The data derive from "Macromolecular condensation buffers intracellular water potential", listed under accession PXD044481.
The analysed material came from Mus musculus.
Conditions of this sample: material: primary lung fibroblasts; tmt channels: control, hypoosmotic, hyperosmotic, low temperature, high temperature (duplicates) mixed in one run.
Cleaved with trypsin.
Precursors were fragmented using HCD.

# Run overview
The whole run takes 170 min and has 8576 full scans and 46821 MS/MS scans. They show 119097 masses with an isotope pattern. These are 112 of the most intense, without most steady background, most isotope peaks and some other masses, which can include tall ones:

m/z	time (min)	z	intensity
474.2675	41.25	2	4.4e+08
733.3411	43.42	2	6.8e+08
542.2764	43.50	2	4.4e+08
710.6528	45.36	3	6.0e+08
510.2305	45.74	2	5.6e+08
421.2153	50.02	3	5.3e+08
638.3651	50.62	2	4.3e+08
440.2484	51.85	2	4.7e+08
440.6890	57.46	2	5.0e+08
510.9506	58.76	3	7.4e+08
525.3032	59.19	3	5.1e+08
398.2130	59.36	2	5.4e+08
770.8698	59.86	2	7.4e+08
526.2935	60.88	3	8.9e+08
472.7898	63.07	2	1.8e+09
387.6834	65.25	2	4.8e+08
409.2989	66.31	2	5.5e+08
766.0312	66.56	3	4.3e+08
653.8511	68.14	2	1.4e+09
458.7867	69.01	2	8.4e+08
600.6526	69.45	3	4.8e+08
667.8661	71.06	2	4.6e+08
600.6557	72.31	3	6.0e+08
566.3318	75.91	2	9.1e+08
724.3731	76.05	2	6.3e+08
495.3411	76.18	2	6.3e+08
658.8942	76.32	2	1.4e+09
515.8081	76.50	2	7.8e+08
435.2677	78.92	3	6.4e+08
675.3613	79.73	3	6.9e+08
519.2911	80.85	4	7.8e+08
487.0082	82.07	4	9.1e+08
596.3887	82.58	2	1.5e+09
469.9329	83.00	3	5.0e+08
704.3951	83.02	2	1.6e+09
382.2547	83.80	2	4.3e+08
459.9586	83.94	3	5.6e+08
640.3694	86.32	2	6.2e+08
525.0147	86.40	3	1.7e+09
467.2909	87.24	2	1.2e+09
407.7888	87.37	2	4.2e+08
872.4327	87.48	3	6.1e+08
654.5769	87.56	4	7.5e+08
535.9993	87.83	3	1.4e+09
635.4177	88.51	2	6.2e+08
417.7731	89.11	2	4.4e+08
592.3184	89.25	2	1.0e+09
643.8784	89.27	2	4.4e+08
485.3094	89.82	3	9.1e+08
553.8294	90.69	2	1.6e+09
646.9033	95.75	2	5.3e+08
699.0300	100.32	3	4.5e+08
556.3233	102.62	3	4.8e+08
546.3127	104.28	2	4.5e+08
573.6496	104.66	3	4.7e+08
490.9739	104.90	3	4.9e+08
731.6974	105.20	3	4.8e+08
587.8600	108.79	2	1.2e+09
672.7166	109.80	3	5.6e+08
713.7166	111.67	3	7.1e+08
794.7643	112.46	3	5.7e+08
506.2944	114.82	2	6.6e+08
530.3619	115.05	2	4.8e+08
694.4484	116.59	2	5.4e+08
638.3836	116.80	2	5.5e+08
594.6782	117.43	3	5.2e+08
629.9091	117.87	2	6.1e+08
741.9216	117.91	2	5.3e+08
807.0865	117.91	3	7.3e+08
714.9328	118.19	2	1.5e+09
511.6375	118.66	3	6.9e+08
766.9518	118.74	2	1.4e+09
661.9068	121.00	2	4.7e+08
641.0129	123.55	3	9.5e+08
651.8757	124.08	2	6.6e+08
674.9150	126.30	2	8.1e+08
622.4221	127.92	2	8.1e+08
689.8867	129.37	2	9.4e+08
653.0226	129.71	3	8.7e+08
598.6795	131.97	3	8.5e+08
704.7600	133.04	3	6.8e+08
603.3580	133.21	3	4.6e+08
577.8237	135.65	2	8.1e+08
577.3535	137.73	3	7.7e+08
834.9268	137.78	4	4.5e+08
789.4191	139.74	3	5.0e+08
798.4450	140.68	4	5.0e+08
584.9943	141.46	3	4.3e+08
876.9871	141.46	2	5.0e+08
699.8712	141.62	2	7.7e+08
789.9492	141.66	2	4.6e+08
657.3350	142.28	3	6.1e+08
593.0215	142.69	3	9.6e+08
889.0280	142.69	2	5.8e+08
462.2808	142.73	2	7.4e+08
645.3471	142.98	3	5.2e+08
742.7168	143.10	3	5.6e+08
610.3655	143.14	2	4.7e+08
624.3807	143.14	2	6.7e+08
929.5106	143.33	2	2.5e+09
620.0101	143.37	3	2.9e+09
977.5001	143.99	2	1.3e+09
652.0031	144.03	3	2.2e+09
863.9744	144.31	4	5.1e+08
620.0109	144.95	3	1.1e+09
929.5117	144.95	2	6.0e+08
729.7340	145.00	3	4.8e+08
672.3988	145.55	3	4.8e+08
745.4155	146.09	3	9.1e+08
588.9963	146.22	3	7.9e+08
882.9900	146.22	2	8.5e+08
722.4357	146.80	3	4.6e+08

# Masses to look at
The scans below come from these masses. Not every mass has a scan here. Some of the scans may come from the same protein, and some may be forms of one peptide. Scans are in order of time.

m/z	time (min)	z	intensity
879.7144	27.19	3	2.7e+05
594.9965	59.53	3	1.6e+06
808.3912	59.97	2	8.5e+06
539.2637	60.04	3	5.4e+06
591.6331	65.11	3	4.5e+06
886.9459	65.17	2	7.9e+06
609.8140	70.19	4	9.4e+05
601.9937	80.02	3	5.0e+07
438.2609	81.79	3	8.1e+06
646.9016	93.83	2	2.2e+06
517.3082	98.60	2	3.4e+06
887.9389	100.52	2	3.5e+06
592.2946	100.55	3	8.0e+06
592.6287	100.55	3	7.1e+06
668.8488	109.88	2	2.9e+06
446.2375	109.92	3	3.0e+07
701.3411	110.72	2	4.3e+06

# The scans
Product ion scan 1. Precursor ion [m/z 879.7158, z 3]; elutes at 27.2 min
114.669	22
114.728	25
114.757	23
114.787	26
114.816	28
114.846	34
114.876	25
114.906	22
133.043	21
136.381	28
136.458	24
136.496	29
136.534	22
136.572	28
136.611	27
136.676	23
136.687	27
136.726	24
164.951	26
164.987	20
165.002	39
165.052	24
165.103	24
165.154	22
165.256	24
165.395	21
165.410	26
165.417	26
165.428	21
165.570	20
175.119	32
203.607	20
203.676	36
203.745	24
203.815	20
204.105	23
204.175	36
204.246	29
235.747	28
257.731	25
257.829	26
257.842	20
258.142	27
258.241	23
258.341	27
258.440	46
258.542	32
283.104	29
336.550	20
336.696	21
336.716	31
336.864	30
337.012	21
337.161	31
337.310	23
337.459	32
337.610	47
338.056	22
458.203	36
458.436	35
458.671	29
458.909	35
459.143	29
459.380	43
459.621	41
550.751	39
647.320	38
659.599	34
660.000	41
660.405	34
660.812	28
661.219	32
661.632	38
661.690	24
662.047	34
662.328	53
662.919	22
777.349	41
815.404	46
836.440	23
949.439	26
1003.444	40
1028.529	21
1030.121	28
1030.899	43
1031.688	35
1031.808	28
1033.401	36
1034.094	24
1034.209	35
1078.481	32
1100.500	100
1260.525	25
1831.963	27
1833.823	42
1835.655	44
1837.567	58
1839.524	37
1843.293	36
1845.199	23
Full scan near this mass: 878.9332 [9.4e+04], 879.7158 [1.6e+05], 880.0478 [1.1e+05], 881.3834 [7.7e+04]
ID: [TMT6plex]-QSSDSGSAENGQC[Carbamidomethyl]PPEDSSAGANR, 90%
Source protein: Zinc phosphodiesterase ELAC protein 2 (Elac2, Q80Y81)
Peak assignments:
mz,ion
175.119,y1+
662.328,y7+
777.349,y8+
1003.444,y10+
1100.500,y11+
550.751,y11++
1260.525,y12+
647.320,b4+
949.439,b8+
1078.481,b9+
136.572,y2-NH3++
133.043,imm. C(cam)

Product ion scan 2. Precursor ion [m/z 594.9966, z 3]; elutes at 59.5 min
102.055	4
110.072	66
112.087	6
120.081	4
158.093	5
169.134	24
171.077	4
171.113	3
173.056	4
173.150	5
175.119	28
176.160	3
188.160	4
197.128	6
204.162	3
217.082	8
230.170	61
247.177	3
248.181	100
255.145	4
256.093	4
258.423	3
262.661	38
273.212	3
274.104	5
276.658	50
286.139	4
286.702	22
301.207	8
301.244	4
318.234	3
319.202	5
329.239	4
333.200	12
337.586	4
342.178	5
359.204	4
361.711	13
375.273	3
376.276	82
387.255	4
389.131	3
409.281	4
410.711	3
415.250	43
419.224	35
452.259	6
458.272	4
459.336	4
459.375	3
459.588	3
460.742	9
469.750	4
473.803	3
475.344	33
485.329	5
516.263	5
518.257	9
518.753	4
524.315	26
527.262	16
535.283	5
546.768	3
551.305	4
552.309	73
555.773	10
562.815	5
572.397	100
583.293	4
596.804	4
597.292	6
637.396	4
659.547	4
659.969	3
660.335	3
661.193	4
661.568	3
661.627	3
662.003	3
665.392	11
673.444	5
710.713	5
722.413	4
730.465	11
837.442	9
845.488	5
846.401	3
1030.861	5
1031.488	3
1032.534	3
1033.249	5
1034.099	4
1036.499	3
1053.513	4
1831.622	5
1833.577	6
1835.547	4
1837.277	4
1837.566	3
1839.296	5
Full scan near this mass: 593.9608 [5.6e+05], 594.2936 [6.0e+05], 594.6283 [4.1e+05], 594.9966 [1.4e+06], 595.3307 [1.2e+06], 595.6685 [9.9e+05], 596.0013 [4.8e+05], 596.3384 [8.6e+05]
ID: [TMT6plex]-ANHLGDTDGTPVK[TMT6plex], 99%
Source protein: TBC1 domain family member 1 (Tbc1d1, Q60949)
Peak assignments:
mz,ion
376.276,y1+
475.344,y2+
572.397,y3+
286.702,y3++
673.444,y4+
730.465,y5+
845.488,y6+
301.207,b1+
415.250,b2+
552.309,b3+
276.658,b3++
665.392,b4+
333.200,b4++
722.413,b5+
361.711,b5++
837.442,b6+
419.224,b6++
469.750,b7++
1053.513,b8+
527.262,b8++
555.773,b9++
535.283,b3-NH3+
410.711,b6-NH3++
460.742,b7-H2O++
1036.499,b8-NH3+
518.257,b8-H2O++
518.753,b8-NH3++
546.768,b9-H2O++
597.292,b10-H2O++
273.212,a1+
387.255,a2+
524.315,a3+
637.396,a4+
169.134,int PV-CO
171.113,int LG
173.056,int GD
197.128,int PV
217.082,int DT
256.093,int GDT-H2O
274.104,int GDT
286.139,int LGD
389.131,int GDTD
110.072,imm. H
230.170,whole tag

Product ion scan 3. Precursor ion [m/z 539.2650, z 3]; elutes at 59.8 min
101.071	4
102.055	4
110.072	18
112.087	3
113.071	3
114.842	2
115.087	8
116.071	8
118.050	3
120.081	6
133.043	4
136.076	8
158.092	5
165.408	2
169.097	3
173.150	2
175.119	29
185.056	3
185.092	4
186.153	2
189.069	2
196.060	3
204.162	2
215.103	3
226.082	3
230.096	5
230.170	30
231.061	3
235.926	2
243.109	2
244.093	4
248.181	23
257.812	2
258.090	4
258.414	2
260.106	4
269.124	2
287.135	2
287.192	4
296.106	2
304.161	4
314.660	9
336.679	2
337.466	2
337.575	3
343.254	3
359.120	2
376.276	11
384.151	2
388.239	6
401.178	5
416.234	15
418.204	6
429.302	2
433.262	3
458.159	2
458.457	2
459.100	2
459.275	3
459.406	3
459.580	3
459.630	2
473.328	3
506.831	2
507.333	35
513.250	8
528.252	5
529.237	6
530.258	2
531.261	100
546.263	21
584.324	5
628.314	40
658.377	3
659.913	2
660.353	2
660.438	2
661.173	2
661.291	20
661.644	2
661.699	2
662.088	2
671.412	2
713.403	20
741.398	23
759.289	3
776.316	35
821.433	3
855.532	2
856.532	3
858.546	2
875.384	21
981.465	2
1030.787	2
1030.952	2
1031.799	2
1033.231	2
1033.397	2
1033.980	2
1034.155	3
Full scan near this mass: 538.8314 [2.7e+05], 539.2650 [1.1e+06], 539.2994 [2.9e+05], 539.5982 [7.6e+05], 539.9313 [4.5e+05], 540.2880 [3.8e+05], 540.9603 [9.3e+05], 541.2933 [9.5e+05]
ID: [TMT6plex]-GEDPLVDDQNER, 99%
Source protein: SLIT-ROBO Rho GTPase-activating protein 3 (Srgap3, Q812A2)
Peak assignments:
mz,ion
175.119,y1+
304.161,y2+
418.204,y3+
546.263,y4+
661.291,y5+
776.316,y6+
875.384,y7+
287.192,b1+
416.234,b2+
531.261,b3+
628.314,b4+
741.398,b5+
158.092,y1-NH3+
287.135,y2-NH3+
401.178,y3-NH3+
528.252,y4-H2O+
529.237,y4-NH3+
759.289,y6-NH3+
513.250,b3-H2O+
388.239,a2+
713.403,a5+
215.103,int VD
231.061,int DD
243.109,int QN
244.093,int DQ
359.120,int DDQ
101.071,imm. Q
102.055,imm. E
112.087,imm. R-NH3
230.170,whole tag

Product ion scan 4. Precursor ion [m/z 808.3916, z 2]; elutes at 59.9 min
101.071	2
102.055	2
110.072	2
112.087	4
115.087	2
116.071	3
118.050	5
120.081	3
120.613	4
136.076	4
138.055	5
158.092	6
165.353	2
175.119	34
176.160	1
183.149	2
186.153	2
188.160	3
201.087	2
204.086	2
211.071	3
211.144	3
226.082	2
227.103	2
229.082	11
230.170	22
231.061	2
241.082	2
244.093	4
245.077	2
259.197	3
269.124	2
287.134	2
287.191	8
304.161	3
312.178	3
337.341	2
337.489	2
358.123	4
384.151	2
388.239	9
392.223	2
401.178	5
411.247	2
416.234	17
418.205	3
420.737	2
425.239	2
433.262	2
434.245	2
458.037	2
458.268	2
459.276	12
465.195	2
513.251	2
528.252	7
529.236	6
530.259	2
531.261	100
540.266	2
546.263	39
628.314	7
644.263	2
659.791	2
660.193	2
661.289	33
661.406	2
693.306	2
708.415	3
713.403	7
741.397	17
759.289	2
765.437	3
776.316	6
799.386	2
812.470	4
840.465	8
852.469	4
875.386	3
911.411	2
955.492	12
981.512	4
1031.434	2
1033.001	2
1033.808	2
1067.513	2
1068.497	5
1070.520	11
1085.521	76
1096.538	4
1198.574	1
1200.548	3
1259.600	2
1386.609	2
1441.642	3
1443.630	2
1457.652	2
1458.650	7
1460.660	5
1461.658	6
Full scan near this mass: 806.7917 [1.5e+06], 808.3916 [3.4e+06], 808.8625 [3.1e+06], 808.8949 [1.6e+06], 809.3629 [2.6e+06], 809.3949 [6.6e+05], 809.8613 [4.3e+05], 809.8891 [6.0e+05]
Same neutral mass as scan 3, at another charge and at about the same time. Shared peaks include scan 3's b5+, y1+, y2+, y3+, y4+, y5+, y6+ and y7+.
ID: [TMT6plex]-GEDPLVDDQNER, 99%
Source protein: SLIT-ROBO Rho GTPase-activating protein 3 (Srgap3, Q812A2)
Peak assignments:
mz,ion
175.119,y1+
304.161,y2+
418.205,y3+
546.263,y4+
661.289,y5+
776.316,y6+
875.386,y7+
1085.521,y9+
1200.548,y10+
287.191,b1+
416.234,b2+
531.261,b3+
628.314,b4+
741.397,b5+
840.465,b6+
955.492,b7+
1070.520,b8+
1198.574,b9+
158.092,y1-NH3+
287.134,y2-NH3+
401.178,y3-NH3+
528.252,y4-H2O+
529.236,y4-NH3+
644.263,y5-NH3+
759.289,y6-NH3+
1067.513,y9-H2O+
1068.497,y9-NH3+
513.251,b3-H2O+
259.197,a1+
388.239,a2+
713.403,a5+
812.470,a6+
799.386,prec-H2O++
183.149,int PL-CO
211.144,int PL
231.061,int DD
244.093,int DQ
245.077,int ED
425.239,int DPLV
540.266,int PLVDD
101.071,imm. Q
102.055,imm. E
112.087,imm. R-NH3
230.170,whole tag

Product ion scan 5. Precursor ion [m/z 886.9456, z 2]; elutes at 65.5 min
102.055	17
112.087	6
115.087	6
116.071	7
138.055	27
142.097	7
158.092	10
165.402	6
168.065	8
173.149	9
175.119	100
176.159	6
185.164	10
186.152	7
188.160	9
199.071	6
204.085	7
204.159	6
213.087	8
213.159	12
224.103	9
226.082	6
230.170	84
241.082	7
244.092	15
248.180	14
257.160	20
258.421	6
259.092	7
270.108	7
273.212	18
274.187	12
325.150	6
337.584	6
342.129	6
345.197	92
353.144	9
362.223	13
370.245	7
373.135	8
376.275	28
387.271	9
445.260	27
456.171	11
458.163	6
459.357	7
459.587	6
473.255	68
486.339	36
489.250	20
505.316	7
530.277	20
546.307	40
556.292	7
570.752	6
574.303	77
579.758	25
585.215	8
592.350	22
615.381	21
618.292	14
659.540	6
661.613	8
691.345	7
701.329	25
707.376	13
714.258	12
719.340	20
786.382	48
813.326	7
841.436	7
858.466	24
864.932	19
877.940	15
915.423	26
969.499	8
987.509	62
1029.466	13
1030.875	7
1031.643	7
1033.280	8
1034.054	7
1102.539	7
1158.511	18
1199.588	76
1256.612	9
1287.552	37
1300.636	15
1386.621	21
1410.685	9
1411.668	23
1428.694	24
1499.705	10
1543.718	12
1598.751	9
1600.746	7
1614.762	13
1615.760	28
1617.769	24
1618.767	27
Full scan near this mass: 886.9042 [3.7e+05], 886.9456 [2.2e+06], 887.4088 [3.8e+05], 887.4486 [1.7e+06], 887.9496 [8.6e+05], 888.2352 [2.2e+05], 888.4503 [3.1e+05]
ID: [TMT6plex]-DQTPDENEEVIVR, 99%
Source protein: Insulin-like growth factor 2 mRNA-binding protein 2 (Igf2bp2, Q5SF07)
Peak assignments:
mz,ion
175.119,y1+
274.187,y2+
387.271,y3+
486.339,y4+
615.381,y5+
858.466,y7+
987.509,y8+
1102.539,y9+
1199.588,y10+
1300.636,y11+
1428.694,y12+
345.197,b1+
473.255,b2+
574.303,b3+
786.382,b5+
915.423,b6+
1029.466,b7+
1158.511,b8+
1287.552,b9+
1386.621,b10+
1499.705,b11+
158.092,y1-NH3+
257.160,y2-NH3+
370.245,y3-NH3+
841.436,y7-NH3+
969.499,y8-H2O+
1410.685,y12-H2O+
1411.668,y12-NH3+
556.292,b3-H2O+
445.260,a2+
546.307,a3+
877.940,prec-H2O++
185.164,int VI-CO
213.087,int PD
213.159,int VI
226.082,int EN-H2O
241.082,int EE-H2O
244.092,int EN
259.092,int EE
342.129,int PDE
373.135,int ENE
456.171,int PDEN
585.215,int PDENE
714.258,int PDENEE
102.055,imm. E
112.087,imm. R-NH3
230.170,whole tag

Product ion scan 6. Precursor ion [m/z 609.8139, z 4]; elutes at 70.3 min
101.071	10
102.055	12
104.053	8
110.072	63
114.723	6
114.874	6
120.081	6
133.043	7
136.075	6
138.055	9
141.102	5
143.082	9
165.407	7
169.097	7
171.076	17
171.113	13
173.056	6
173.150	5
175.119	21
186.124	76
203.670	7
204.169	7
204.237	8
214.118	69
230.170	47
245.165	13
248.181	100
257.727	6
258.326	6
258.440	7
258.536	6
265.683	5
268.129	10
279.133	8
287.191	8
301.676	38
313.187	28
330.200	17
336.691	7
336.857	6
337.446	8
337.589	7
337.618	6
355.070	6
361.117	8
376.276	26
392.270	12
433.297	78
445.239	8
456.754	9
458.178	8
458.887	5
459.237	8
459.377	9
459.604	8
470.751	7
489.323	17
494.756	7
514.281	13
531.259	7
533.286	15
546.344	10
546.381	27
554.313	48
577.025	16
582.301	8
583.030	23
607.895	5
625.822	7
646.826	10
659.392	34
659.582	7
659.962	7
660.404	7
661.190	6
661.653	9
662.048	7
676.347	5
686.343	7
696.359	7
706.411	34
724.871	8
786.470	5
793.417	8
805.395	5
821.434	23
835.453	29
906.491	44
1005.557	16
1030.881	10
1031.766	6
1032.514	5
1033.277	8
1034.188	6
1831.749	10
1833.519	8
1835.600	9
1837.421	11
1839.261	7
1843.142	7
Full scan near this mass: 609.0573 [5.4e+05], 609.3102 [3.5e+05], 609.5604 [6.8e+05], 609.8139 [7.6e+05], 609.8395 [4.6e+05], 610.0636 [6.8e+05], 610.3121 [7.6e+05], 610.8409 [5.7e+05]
ID: [TMT6plex]-RTDWEAPTGQPSAPGPRPMR, 85%
Source protein: TBC1 domain family member 1 (Tbc1d1, Q60949)
Peak assignments:
mz,ion
175.119,y1+
533.286,y10++
625.822,y12++
676.347,y13++
724.871,y14++
301.676,b3++
459.237,b5++
494.756,b6++
686.343,b10++
696.359,y6-NH3+
793.417,y7-NH3+
805.395,b13-NH3++
101.071,imm. Q
102.055,imm. E
104.053,imm. M
230.170,whole tag

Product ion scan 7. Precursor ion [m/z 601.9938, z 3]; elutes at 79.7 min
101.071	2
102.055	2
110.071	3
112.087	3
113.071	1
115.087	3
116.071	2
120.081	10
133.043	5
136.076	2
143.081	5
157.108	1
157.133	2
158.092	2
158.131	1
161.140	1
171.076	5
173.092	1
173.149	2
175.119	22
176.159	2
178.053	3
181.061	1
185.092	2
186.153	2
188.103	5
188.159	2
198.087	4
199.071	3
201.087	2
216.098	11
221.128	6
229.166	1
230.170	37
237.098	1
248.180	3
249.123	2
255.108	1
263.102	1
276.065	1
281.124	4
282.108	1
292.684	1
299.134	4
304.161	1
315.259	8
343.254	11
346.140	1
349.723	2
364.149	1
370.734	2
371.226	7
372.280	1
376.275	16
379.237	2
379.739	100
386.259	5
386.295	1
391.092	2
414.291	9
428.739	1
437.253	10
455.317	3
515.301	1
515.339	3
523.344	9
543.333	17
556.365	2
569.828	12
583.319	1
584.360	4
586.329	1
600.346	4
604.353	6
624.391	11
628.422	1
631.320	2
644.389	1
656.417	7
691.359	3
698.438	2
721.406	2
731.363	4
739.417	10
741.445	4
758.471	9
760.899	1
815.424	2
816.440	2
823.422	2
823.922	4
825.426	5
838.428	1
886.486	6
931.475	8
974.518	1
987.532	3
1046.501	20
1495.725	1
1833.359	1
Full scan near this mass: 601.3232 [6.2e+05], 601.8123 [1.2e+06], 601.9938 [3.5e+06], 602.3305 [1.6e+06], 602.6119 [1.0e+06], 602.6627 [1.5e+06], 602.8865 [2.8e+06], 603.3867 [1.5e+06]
ID: [TMT6plex]-IAELC[Carbamidomethyl]DDPK[TMT6plex]ER, 99%
Source protein: Vinculin (Vcl, Q64727)
Peak assignments:
mz,ion
175.119,y1+
304.161,y2+
758.471,y4+
379.739,y4++
437.253,y5++
631.320,y8++
731.363,y10++
343.254,b1+
414.291,b2+
543.333,b3+
656.417,b4+
816.440,b5+
931.475,b6+
1046.501,b7+
815.424,b10++
157.108,y1-H2O+
158.092,y1-NH3+
644.389,y3-NH3+
741.445,y4-NH3+
370.734,y4-H2O++
371.226,y4-NH3++
428.739,y5-NH3++
315.259,a1+
386.295,a2+
515.339,a3+
628.422,a4+
173.092,int AE-CO
201.087,int AE
276.065,int C[Carbamidomethyl]D
391.092,int C[Carbamidomethyl]DD
455.317,int PK[TMT6plex]
584.360,int PK[TMT6plex]E
102.055,imm. E
112.087,imm. R-NH3
133.043,imm. C(cam)
230.170,whole tag

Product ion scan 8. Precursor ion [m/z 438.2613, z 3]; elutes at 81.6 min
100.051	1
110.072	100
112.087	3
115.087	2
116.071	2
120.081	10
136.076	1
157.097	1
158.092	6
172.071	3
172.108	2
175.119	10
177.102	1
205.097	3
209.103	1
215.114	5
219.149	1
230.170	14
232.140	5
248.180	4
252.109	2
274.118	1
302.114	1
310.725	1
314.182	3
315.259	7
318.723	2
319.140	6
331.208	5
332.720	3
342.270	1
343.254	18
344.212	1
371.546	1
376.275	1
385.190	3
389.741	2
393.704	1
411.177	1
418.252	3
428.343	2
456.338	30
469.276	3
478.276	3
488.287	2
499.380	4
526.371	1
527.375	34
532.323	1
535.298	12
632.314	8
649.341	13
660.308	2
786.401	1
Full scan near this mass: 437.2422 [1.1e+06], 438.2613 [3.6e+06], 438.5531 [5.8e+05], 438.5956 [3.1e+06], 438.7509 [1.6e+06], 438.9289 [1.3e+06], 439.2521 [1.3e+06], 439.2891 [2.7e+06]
ID: [TMT6plex]-ILAHNGFVGR, 99%
Source protein: Insulin-like growth factor 2 mRNA-binding protein 2 (Igf2bp2, Q5SF07)
Peak assignments:
mz,ion
175.119,y1+
232.140,y2+
331.208,y3+
478.276,y4+
535.298,y5+
649.341,y6+
786.401,y7+
393.704,y7++
343.254,b1+
456.338,b2+
527.375,b3+
332.720,b4++
389.741,b5++
418.252,b6++
158.092,y1-NH3+
215.114,y2-NH3+
314.182,y3-NH3+
632.314,y6-NH3+
385.190,y7-NH3++
315.259,a1+
428.343,a2+
499.380,a3+
157.097,int VG
172.071,int NG
177.102,int GF-CO
205.097,int GF
209.103,int AH
252.109,int HN
319.140,int NGF
110.072,imm. H
112.087,imm. R-NH3
120.081,imm. F
230.170,whole tag

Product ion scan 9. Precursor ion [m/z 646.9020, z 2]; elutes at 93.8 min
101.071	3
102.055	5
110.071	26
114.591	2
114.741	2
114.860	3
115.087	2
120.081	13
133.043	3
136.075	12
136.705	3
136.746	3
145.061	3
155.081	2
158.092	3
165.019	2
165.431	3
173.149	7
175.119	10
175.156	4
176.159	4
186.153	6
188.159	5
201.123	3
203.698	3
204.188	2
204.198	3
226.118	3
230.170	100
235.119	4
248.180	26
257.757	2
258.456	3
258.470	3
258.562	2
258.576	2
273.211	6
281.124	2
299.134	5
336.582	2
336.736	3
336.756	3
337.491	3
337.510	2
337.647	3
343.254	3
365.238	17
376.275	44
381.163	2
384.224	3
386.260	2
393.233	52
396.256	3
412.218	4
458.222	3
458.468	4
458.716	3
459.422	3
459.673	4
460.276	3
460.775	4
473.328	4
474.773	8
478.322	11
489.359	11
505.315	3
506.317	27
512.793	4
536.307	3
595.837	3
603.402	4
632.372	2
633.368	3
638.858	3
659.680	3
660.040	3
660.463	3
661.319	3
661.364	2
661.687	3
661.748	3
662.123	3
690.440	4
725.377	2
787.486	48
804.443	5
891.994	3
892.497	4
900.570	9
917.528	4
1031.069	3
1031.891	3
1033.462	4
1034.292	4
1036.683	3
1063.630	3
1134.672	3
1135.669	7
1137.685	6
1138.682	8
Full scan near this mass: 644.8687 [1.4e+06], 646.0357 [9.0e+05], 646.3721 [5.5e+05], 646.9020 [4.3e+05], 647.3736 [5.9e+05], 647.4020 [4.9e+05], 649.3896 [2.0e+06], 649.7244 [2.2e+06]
ID: [TMT6plex]-YLPSNIK[TMT6plex], 99%
Source protein: Protein AMN1 homolog (Amn1, B8JKV0)
Peak assignments:
mz,ion
376.275,y1+
489.359,y2+
603.402,y3+
690.440,y4+
787.486,y5+
900.570,y6+
393.233,b1+
506.317,b2+
804.443,b5+
917.528,b6+
365.238,a1+
478.322,a2+
281.124,int PSN-H2O
299.134,int PSN
412.218,int LPSN
136.075,imm. Y
230.170,whole tag

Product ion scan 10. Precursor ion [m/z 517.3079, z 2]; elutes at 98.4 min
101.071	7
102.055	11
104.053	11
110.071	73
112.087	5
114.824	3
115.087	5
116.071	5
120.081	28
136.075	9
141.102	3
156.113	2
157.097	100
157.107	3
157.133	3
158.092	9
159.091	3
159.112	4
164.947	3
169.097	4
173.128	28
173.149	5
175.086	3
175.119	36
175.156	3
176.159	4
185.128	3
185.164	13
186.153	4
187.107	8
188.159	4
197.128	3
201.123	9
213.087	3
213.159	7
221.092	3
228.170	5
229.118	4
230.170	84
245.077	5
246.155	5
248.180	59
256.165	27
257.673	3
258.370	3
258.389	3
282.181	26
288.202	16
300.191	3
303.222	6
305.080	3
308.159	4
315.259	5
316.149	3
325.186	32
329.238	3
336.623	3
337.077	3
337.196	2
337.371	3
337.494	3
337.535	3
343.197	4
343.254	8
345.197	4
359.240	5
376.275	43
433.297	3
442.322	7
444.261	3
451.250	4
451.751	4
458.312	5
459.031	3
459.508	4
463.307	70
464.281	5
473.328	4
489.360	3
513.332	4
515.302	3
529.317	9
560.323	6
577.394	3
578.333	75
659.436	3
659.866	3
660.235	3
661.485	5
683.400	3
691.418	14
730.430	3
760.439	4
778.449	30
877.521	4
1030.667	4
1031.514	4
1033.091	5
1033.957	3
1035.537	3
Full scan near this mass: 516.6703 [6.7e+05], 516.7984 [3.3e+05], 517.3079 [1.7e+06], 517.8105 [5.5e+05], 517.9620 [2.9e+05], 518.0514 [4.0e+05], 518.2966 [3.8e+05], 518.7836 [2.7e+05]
ID: ALASIDSK[TMT6plex], 99%
Source protein: Vinculin (Vcl, Q64727)
Peak assignments:
mz,ion
376.275,y1+
463.307,y2+
578.333,y3+
691.418,y4+
778.449,y5+
185.128,b2+
256.165,b3+
343.197,b4+
560.323,y3-H2O+
760.439,y5-H2O+
325.186,b4-H2O+
157.133,a2+
228.170,a3+
316.149,int SID
230.170,whole tag

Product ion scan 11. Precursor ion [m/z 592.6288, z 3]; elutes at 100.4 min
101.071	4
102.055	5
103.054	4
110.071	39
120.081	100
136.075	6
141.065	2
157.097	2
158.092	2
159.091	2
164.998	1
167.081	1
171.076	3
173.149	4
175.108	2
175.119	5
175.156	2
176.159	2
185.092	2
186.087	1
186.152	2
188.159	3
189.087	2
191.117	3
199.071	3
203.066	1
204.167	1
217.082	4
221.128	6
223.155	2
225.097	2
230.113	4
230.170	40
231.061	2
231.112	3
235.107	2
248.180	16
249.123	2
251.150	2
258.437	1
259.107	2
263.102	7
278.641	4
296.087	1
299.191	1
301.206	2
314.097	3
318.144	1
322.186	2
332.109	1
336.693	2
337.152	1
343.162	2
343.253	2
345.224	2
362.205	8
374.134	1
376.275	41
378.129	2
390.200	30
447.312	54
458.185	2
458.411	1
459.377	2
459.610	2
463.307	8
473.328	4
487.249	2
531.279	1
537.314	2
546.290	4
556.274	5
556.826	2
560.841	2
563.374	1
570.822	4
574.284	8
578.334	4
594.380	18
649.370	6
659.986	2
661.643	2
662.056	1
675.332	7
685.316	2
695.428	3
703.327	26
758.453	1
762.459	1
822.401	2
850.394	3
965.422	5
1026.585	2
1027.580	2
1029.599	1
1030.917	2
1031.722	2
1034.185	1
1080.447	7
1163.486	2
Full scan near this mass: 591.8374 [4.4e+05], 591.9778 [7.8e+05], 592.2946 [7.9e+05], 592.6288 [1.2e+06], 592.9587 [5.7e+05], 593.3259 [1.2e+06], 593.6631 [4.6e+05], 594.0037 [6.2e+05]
ID: [TMT6plex]-C[Carbamidomethyl]PSEFDDTFAK[TMT6plex] with an M+1 precursor, 99%
Source protein: TBC1 domain family member 1 (Tbc1d1, Q60949)
Peak assignments:
mz,ion
376.275,y1+
447.312,y2+
594.380,y3+
695.428,y4+
390.200,b1+
487.249,b2+
574.284,b3+
703.327,b4+
850.394,b5+
965.422,b6+
1080.447,b7+
556.274,b3-H2O+
685.316,b4-H2O+
1163.486,b8-H2O+
362.205,a1+
546.290,a3+
675.332,a4+
822.401,a5+
157.097,int PS-CO
167.081,int PS-H2O
185.092,int PS
189.087,int SE-CO
199.071,int SE-H2O
203.066,int DD-CO
217.082,int SE
221.128,int TF-CO
231.061,int DD
231.112,int TF-H2O
235.107,int FD-CO
249.123,int TF
263.102,int FD
314.097,int DDT-H2O
332.109,int DDT
378.129,int FDD
102.055,imm. E
120.081,imm. F
230.170,whole tag

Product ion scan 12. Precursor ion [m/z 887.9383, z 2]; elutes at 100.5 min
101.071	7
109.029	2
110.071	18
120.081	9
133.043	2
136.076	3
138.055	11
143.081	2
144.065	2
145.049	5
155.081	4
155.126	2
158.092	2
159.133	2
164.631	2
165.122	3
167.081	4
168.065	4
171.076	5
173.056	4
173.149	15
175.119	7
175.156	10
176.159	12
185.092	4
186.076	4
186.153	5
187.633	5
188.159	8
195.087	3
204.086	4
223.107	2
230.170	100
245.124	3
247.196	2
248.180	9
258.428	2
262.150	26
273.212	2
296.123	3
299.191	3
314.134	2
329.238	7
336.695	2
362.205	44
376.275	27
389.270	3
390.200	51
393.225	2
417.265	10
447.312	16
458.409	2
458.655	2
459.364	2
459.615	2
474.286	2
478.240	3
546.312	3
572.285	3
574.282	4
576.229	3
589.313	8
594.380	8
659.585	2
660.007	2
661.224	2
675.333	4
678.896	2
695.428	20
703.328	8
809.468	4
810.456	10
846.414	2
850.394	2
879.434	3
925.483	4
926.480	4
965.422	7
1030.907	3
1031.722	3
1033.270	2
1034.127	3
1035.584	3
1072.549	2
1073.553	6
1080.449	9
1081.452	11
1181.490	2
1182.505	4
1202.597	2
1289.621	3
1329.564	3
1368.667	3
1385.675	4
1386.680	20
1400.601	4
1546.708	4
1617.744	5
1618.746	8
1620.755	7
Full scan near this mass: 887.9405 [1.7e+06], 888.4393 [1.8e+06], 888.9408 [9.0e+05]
ID: [TMT6plex]-C[Carbamidomethyl]PSEFDDTFAK[TMT6plex], 99%
Source protein: TBC1 domain family member 1 (Tbc1d1, Q60949)
Peak assignments:
mz,ion
376.275,y1+
447.312,y2+
594.380,y3+
695.428,y4+
810.456,y5+
925.483,y6+
1072.549,y7+
1385.675,y10+
390.200,b1+
574.282,b3+
703.328,b4+
850.394,b5+
965.422,b6+
1080.449,b7+
1181.490,b8+
362.205,a1+
675.333,a4+
296.123,int PSE-H2O
314.134,int PSE
576.229,int PSEFD
120.081,imm. F
133.043,imm. C(cam)
230.170,whole tag
926.480,y6+ isotope
1081.452,b7+ isotope

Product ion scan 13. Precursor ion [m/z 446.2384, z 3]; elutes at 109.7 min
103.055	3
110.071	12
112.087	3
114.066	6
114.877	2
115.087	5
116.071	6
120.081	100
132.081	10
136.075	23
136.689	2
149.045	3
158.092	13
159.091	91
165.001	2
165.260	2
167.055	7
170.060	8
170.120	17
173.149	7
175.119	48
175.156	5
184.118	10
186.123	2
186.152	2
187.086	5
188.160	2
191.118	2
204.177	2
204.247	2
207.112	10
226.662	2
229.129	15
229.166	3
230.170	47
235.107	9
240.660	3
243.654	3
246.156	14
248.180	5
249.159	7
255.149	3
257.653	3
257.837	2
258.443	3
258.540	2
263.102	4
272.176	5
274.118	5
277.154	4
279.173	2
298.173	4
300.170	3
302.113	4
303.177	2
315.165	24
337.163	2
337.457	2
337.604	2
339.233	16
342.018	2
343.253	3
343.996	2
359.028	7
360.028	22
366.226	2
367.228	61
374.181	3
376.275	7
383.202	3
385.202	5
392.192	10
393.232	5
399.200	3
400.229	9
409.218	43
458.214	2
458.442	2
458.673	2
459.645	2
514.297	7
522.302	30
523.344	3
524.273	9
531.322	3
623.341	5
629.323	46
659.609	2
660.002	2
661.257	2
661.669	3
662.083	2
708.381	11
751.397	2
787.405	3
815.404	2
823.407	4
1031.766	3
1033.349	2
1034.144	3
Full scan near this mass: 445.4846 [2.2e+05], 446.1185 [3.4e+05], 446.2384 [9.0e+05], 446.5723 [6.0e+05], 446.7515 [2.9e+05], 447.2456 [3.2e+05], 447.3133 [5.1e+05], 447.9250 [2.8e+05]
ID: [TMT6plex]-HFDWLYAR, 99%
Source protein: Sorting nexin-18 (Snx18, Q91ZR2)
Peak assignments:
mz,ion
175.119,y1+
246.156,y2+
409.218,y3+
522.302,y4+
708.381,y5+
823.407,y6+
367.228,b1+
184.118,b1++
514.297,b2+
257.653,b2++
629.323,b3+
315.165,b3++
815.404,b4+
158.092,y1-NH3+
229.129,y2-NH3+
392.192,y3-NH3+
399.200,b4-H2O++
339.233,a1+
787.405,a4+
207.112,int YA-CO
235.107,int YA
249.159,int LY-CO
263.102,int FD
272.176,int WL-CO
274.118,int DW-CO
277.154,int LY
300.170,int WL
302.113,int DW
110.071,imm. H
112.087,imm. R-NH3
120.081,imm. F
136.075,imm. Y
159.091,imm. W
230.170,whole tag

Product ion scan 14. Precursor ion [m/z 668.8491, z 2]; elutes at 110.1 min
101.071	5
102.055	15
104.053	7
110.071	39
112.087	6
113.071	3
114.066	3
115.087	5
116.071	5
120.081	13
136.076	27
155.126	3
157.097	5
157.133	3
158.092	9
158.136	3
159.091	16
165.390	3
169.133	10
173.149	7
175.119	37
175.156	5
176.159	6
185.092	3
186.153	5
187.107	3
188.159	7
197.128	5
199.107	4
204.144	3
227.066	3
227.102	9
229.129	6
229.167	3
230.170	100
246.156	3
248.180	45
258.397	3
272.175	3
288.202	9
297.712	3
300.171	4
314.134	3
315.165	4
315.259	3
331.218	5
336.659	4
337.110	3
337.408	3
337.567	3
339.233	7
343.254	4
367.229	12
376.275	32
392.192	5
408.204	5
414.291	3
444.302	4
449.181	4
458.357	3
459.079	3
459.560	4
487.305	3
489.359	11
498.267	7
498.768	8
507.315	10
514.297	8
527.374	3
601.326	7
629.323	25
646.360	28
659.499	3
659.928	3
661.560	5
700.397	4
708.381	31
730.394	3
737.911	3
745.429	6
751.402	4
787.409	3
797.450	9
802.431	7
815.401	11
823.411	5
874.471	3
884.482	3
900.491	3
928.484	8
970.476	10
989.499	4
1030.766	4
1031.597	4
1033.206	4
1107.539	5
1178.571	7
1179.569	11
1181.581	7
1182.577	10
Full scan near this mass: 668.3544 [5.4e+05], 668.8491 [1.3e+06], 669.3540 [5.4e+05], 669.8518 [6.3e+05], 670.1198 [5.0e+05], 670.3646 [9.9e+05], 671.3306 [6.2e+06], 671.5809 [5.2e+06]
The same neutral mass as scan 13, at another charge and at about the same time. The peaks in common include that scan's b1+, b2+, b3+, b4+, y1+, y2+, y5+ and y6+.
ID: [TMT6plex]-HFDWLYAR, 90%
Source protein: Sorting nexin-18 (Snx18, Q91ZR2)
Peak assignments:
mz,ion
175.119,y1+
246.156,y2+
708.381,y5+
823.411,y6+
970.476,y7+
367.229,b1+
514.297,b2+
629.323,b3+
815.401,b4+
408.204,b4++
928.484,b5+
158.092,y1-NH3+
229.129,y2-NH3+
392.192,y3-NH3+
339.233,a1+
601.326,a3+
787.409,a4+
900.491,a5+
449.181,int FDW
110.071,imm. H
112.087,imm. R-NH3
120.081,imm. F
136.076,imm. Y
159.091,imm. W
230.170,whole tag

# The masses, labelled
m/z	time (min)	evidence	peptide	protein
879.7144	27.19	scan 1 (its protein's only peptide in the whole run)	[TMT6plex]-QSSDSGSAENGQC[Carbamidomethyl]PPEDSSAGANR	Elac2 (rests on one peptide)
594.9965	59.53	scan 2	[TMT6plex]-ANHLGDTDGTPVK[TMT6plex]	Tbc1d1
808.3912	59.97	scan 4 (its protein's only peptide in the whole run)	[TMT6plex]-GEDPLVDDQNER	Srgap3 (rests on one peptide)
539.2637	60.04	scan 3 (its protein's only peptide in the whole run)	[TMT6plex]-GEDPLVDDQNER	Srgap3 (rests on one peptide)
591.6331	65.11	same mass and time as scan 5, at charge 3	[TMT6plex]-DQTPDENEEVIVR	Igf2bp2
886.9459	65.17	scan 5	[TMT6plex]-DQTPDENEEVIVR	Igf2bp2
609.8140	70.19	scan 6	[TMT6plex]-RTDWEAPTGQPSAPGPRPMR	Tbc1d1
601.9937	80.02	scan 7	[TMT6plex]-IAELC[Carbamidomethyl]DDPK[TMT6plex]ER	Vcl
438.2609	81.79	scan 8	[TMT6plex]-ILAHNGFVGR	Igf2bp2
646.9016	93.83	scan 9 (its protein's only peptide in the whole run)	[TMT6plex]-YLPSNIK[TMT6plex]	Amn1 (rests on one peptide)
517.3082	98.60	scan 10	ALASIDSK[TMT6plex]	Vcl
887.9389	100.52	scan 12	[TMT6plex]-C[Carbamidomethyl]PSEFDDTFAK[TMT6plex]	Tbc1d1
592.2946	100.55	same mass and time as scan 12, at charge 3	[TMT6plex]-C[Carbamidomethyl]PSEFDDTFAK[TMT6plex]	Tbc1d1
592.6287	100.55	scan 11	[TMT6plex]-C[Carbamidomethyl]PSEFDDTFAK[TMT6plex] with an M+1 precursor	Tbc1d1
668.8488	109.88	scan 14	[TMT6plex]-HFDWLYAR	Snx18
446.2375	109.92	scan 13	[TMT6plex]-HFDWLYAR	Snx18
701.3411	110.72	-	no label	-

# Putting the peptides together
- Scans 2, 6, 11 and 12: 3 peptides of TBC1 domain family member 1 (Tbc1d1, Q60949). These scans cover residues 161-171, 208-227 and 730-742 of its 1255 residues.
- Scans 5 and 8: 2 peptides of Insulin-like growth factor 2 mRNA-binding protein 2 (Igf2bp2, Q5SF07). These scans cover residues 272-281 and 541-553 of its 592 residues.
- Scans 7 and 10: 2 peptides of Vinculin (Vcl, Q64727). These scans cover residues 269-276 and 418-428 of its 1066 residues.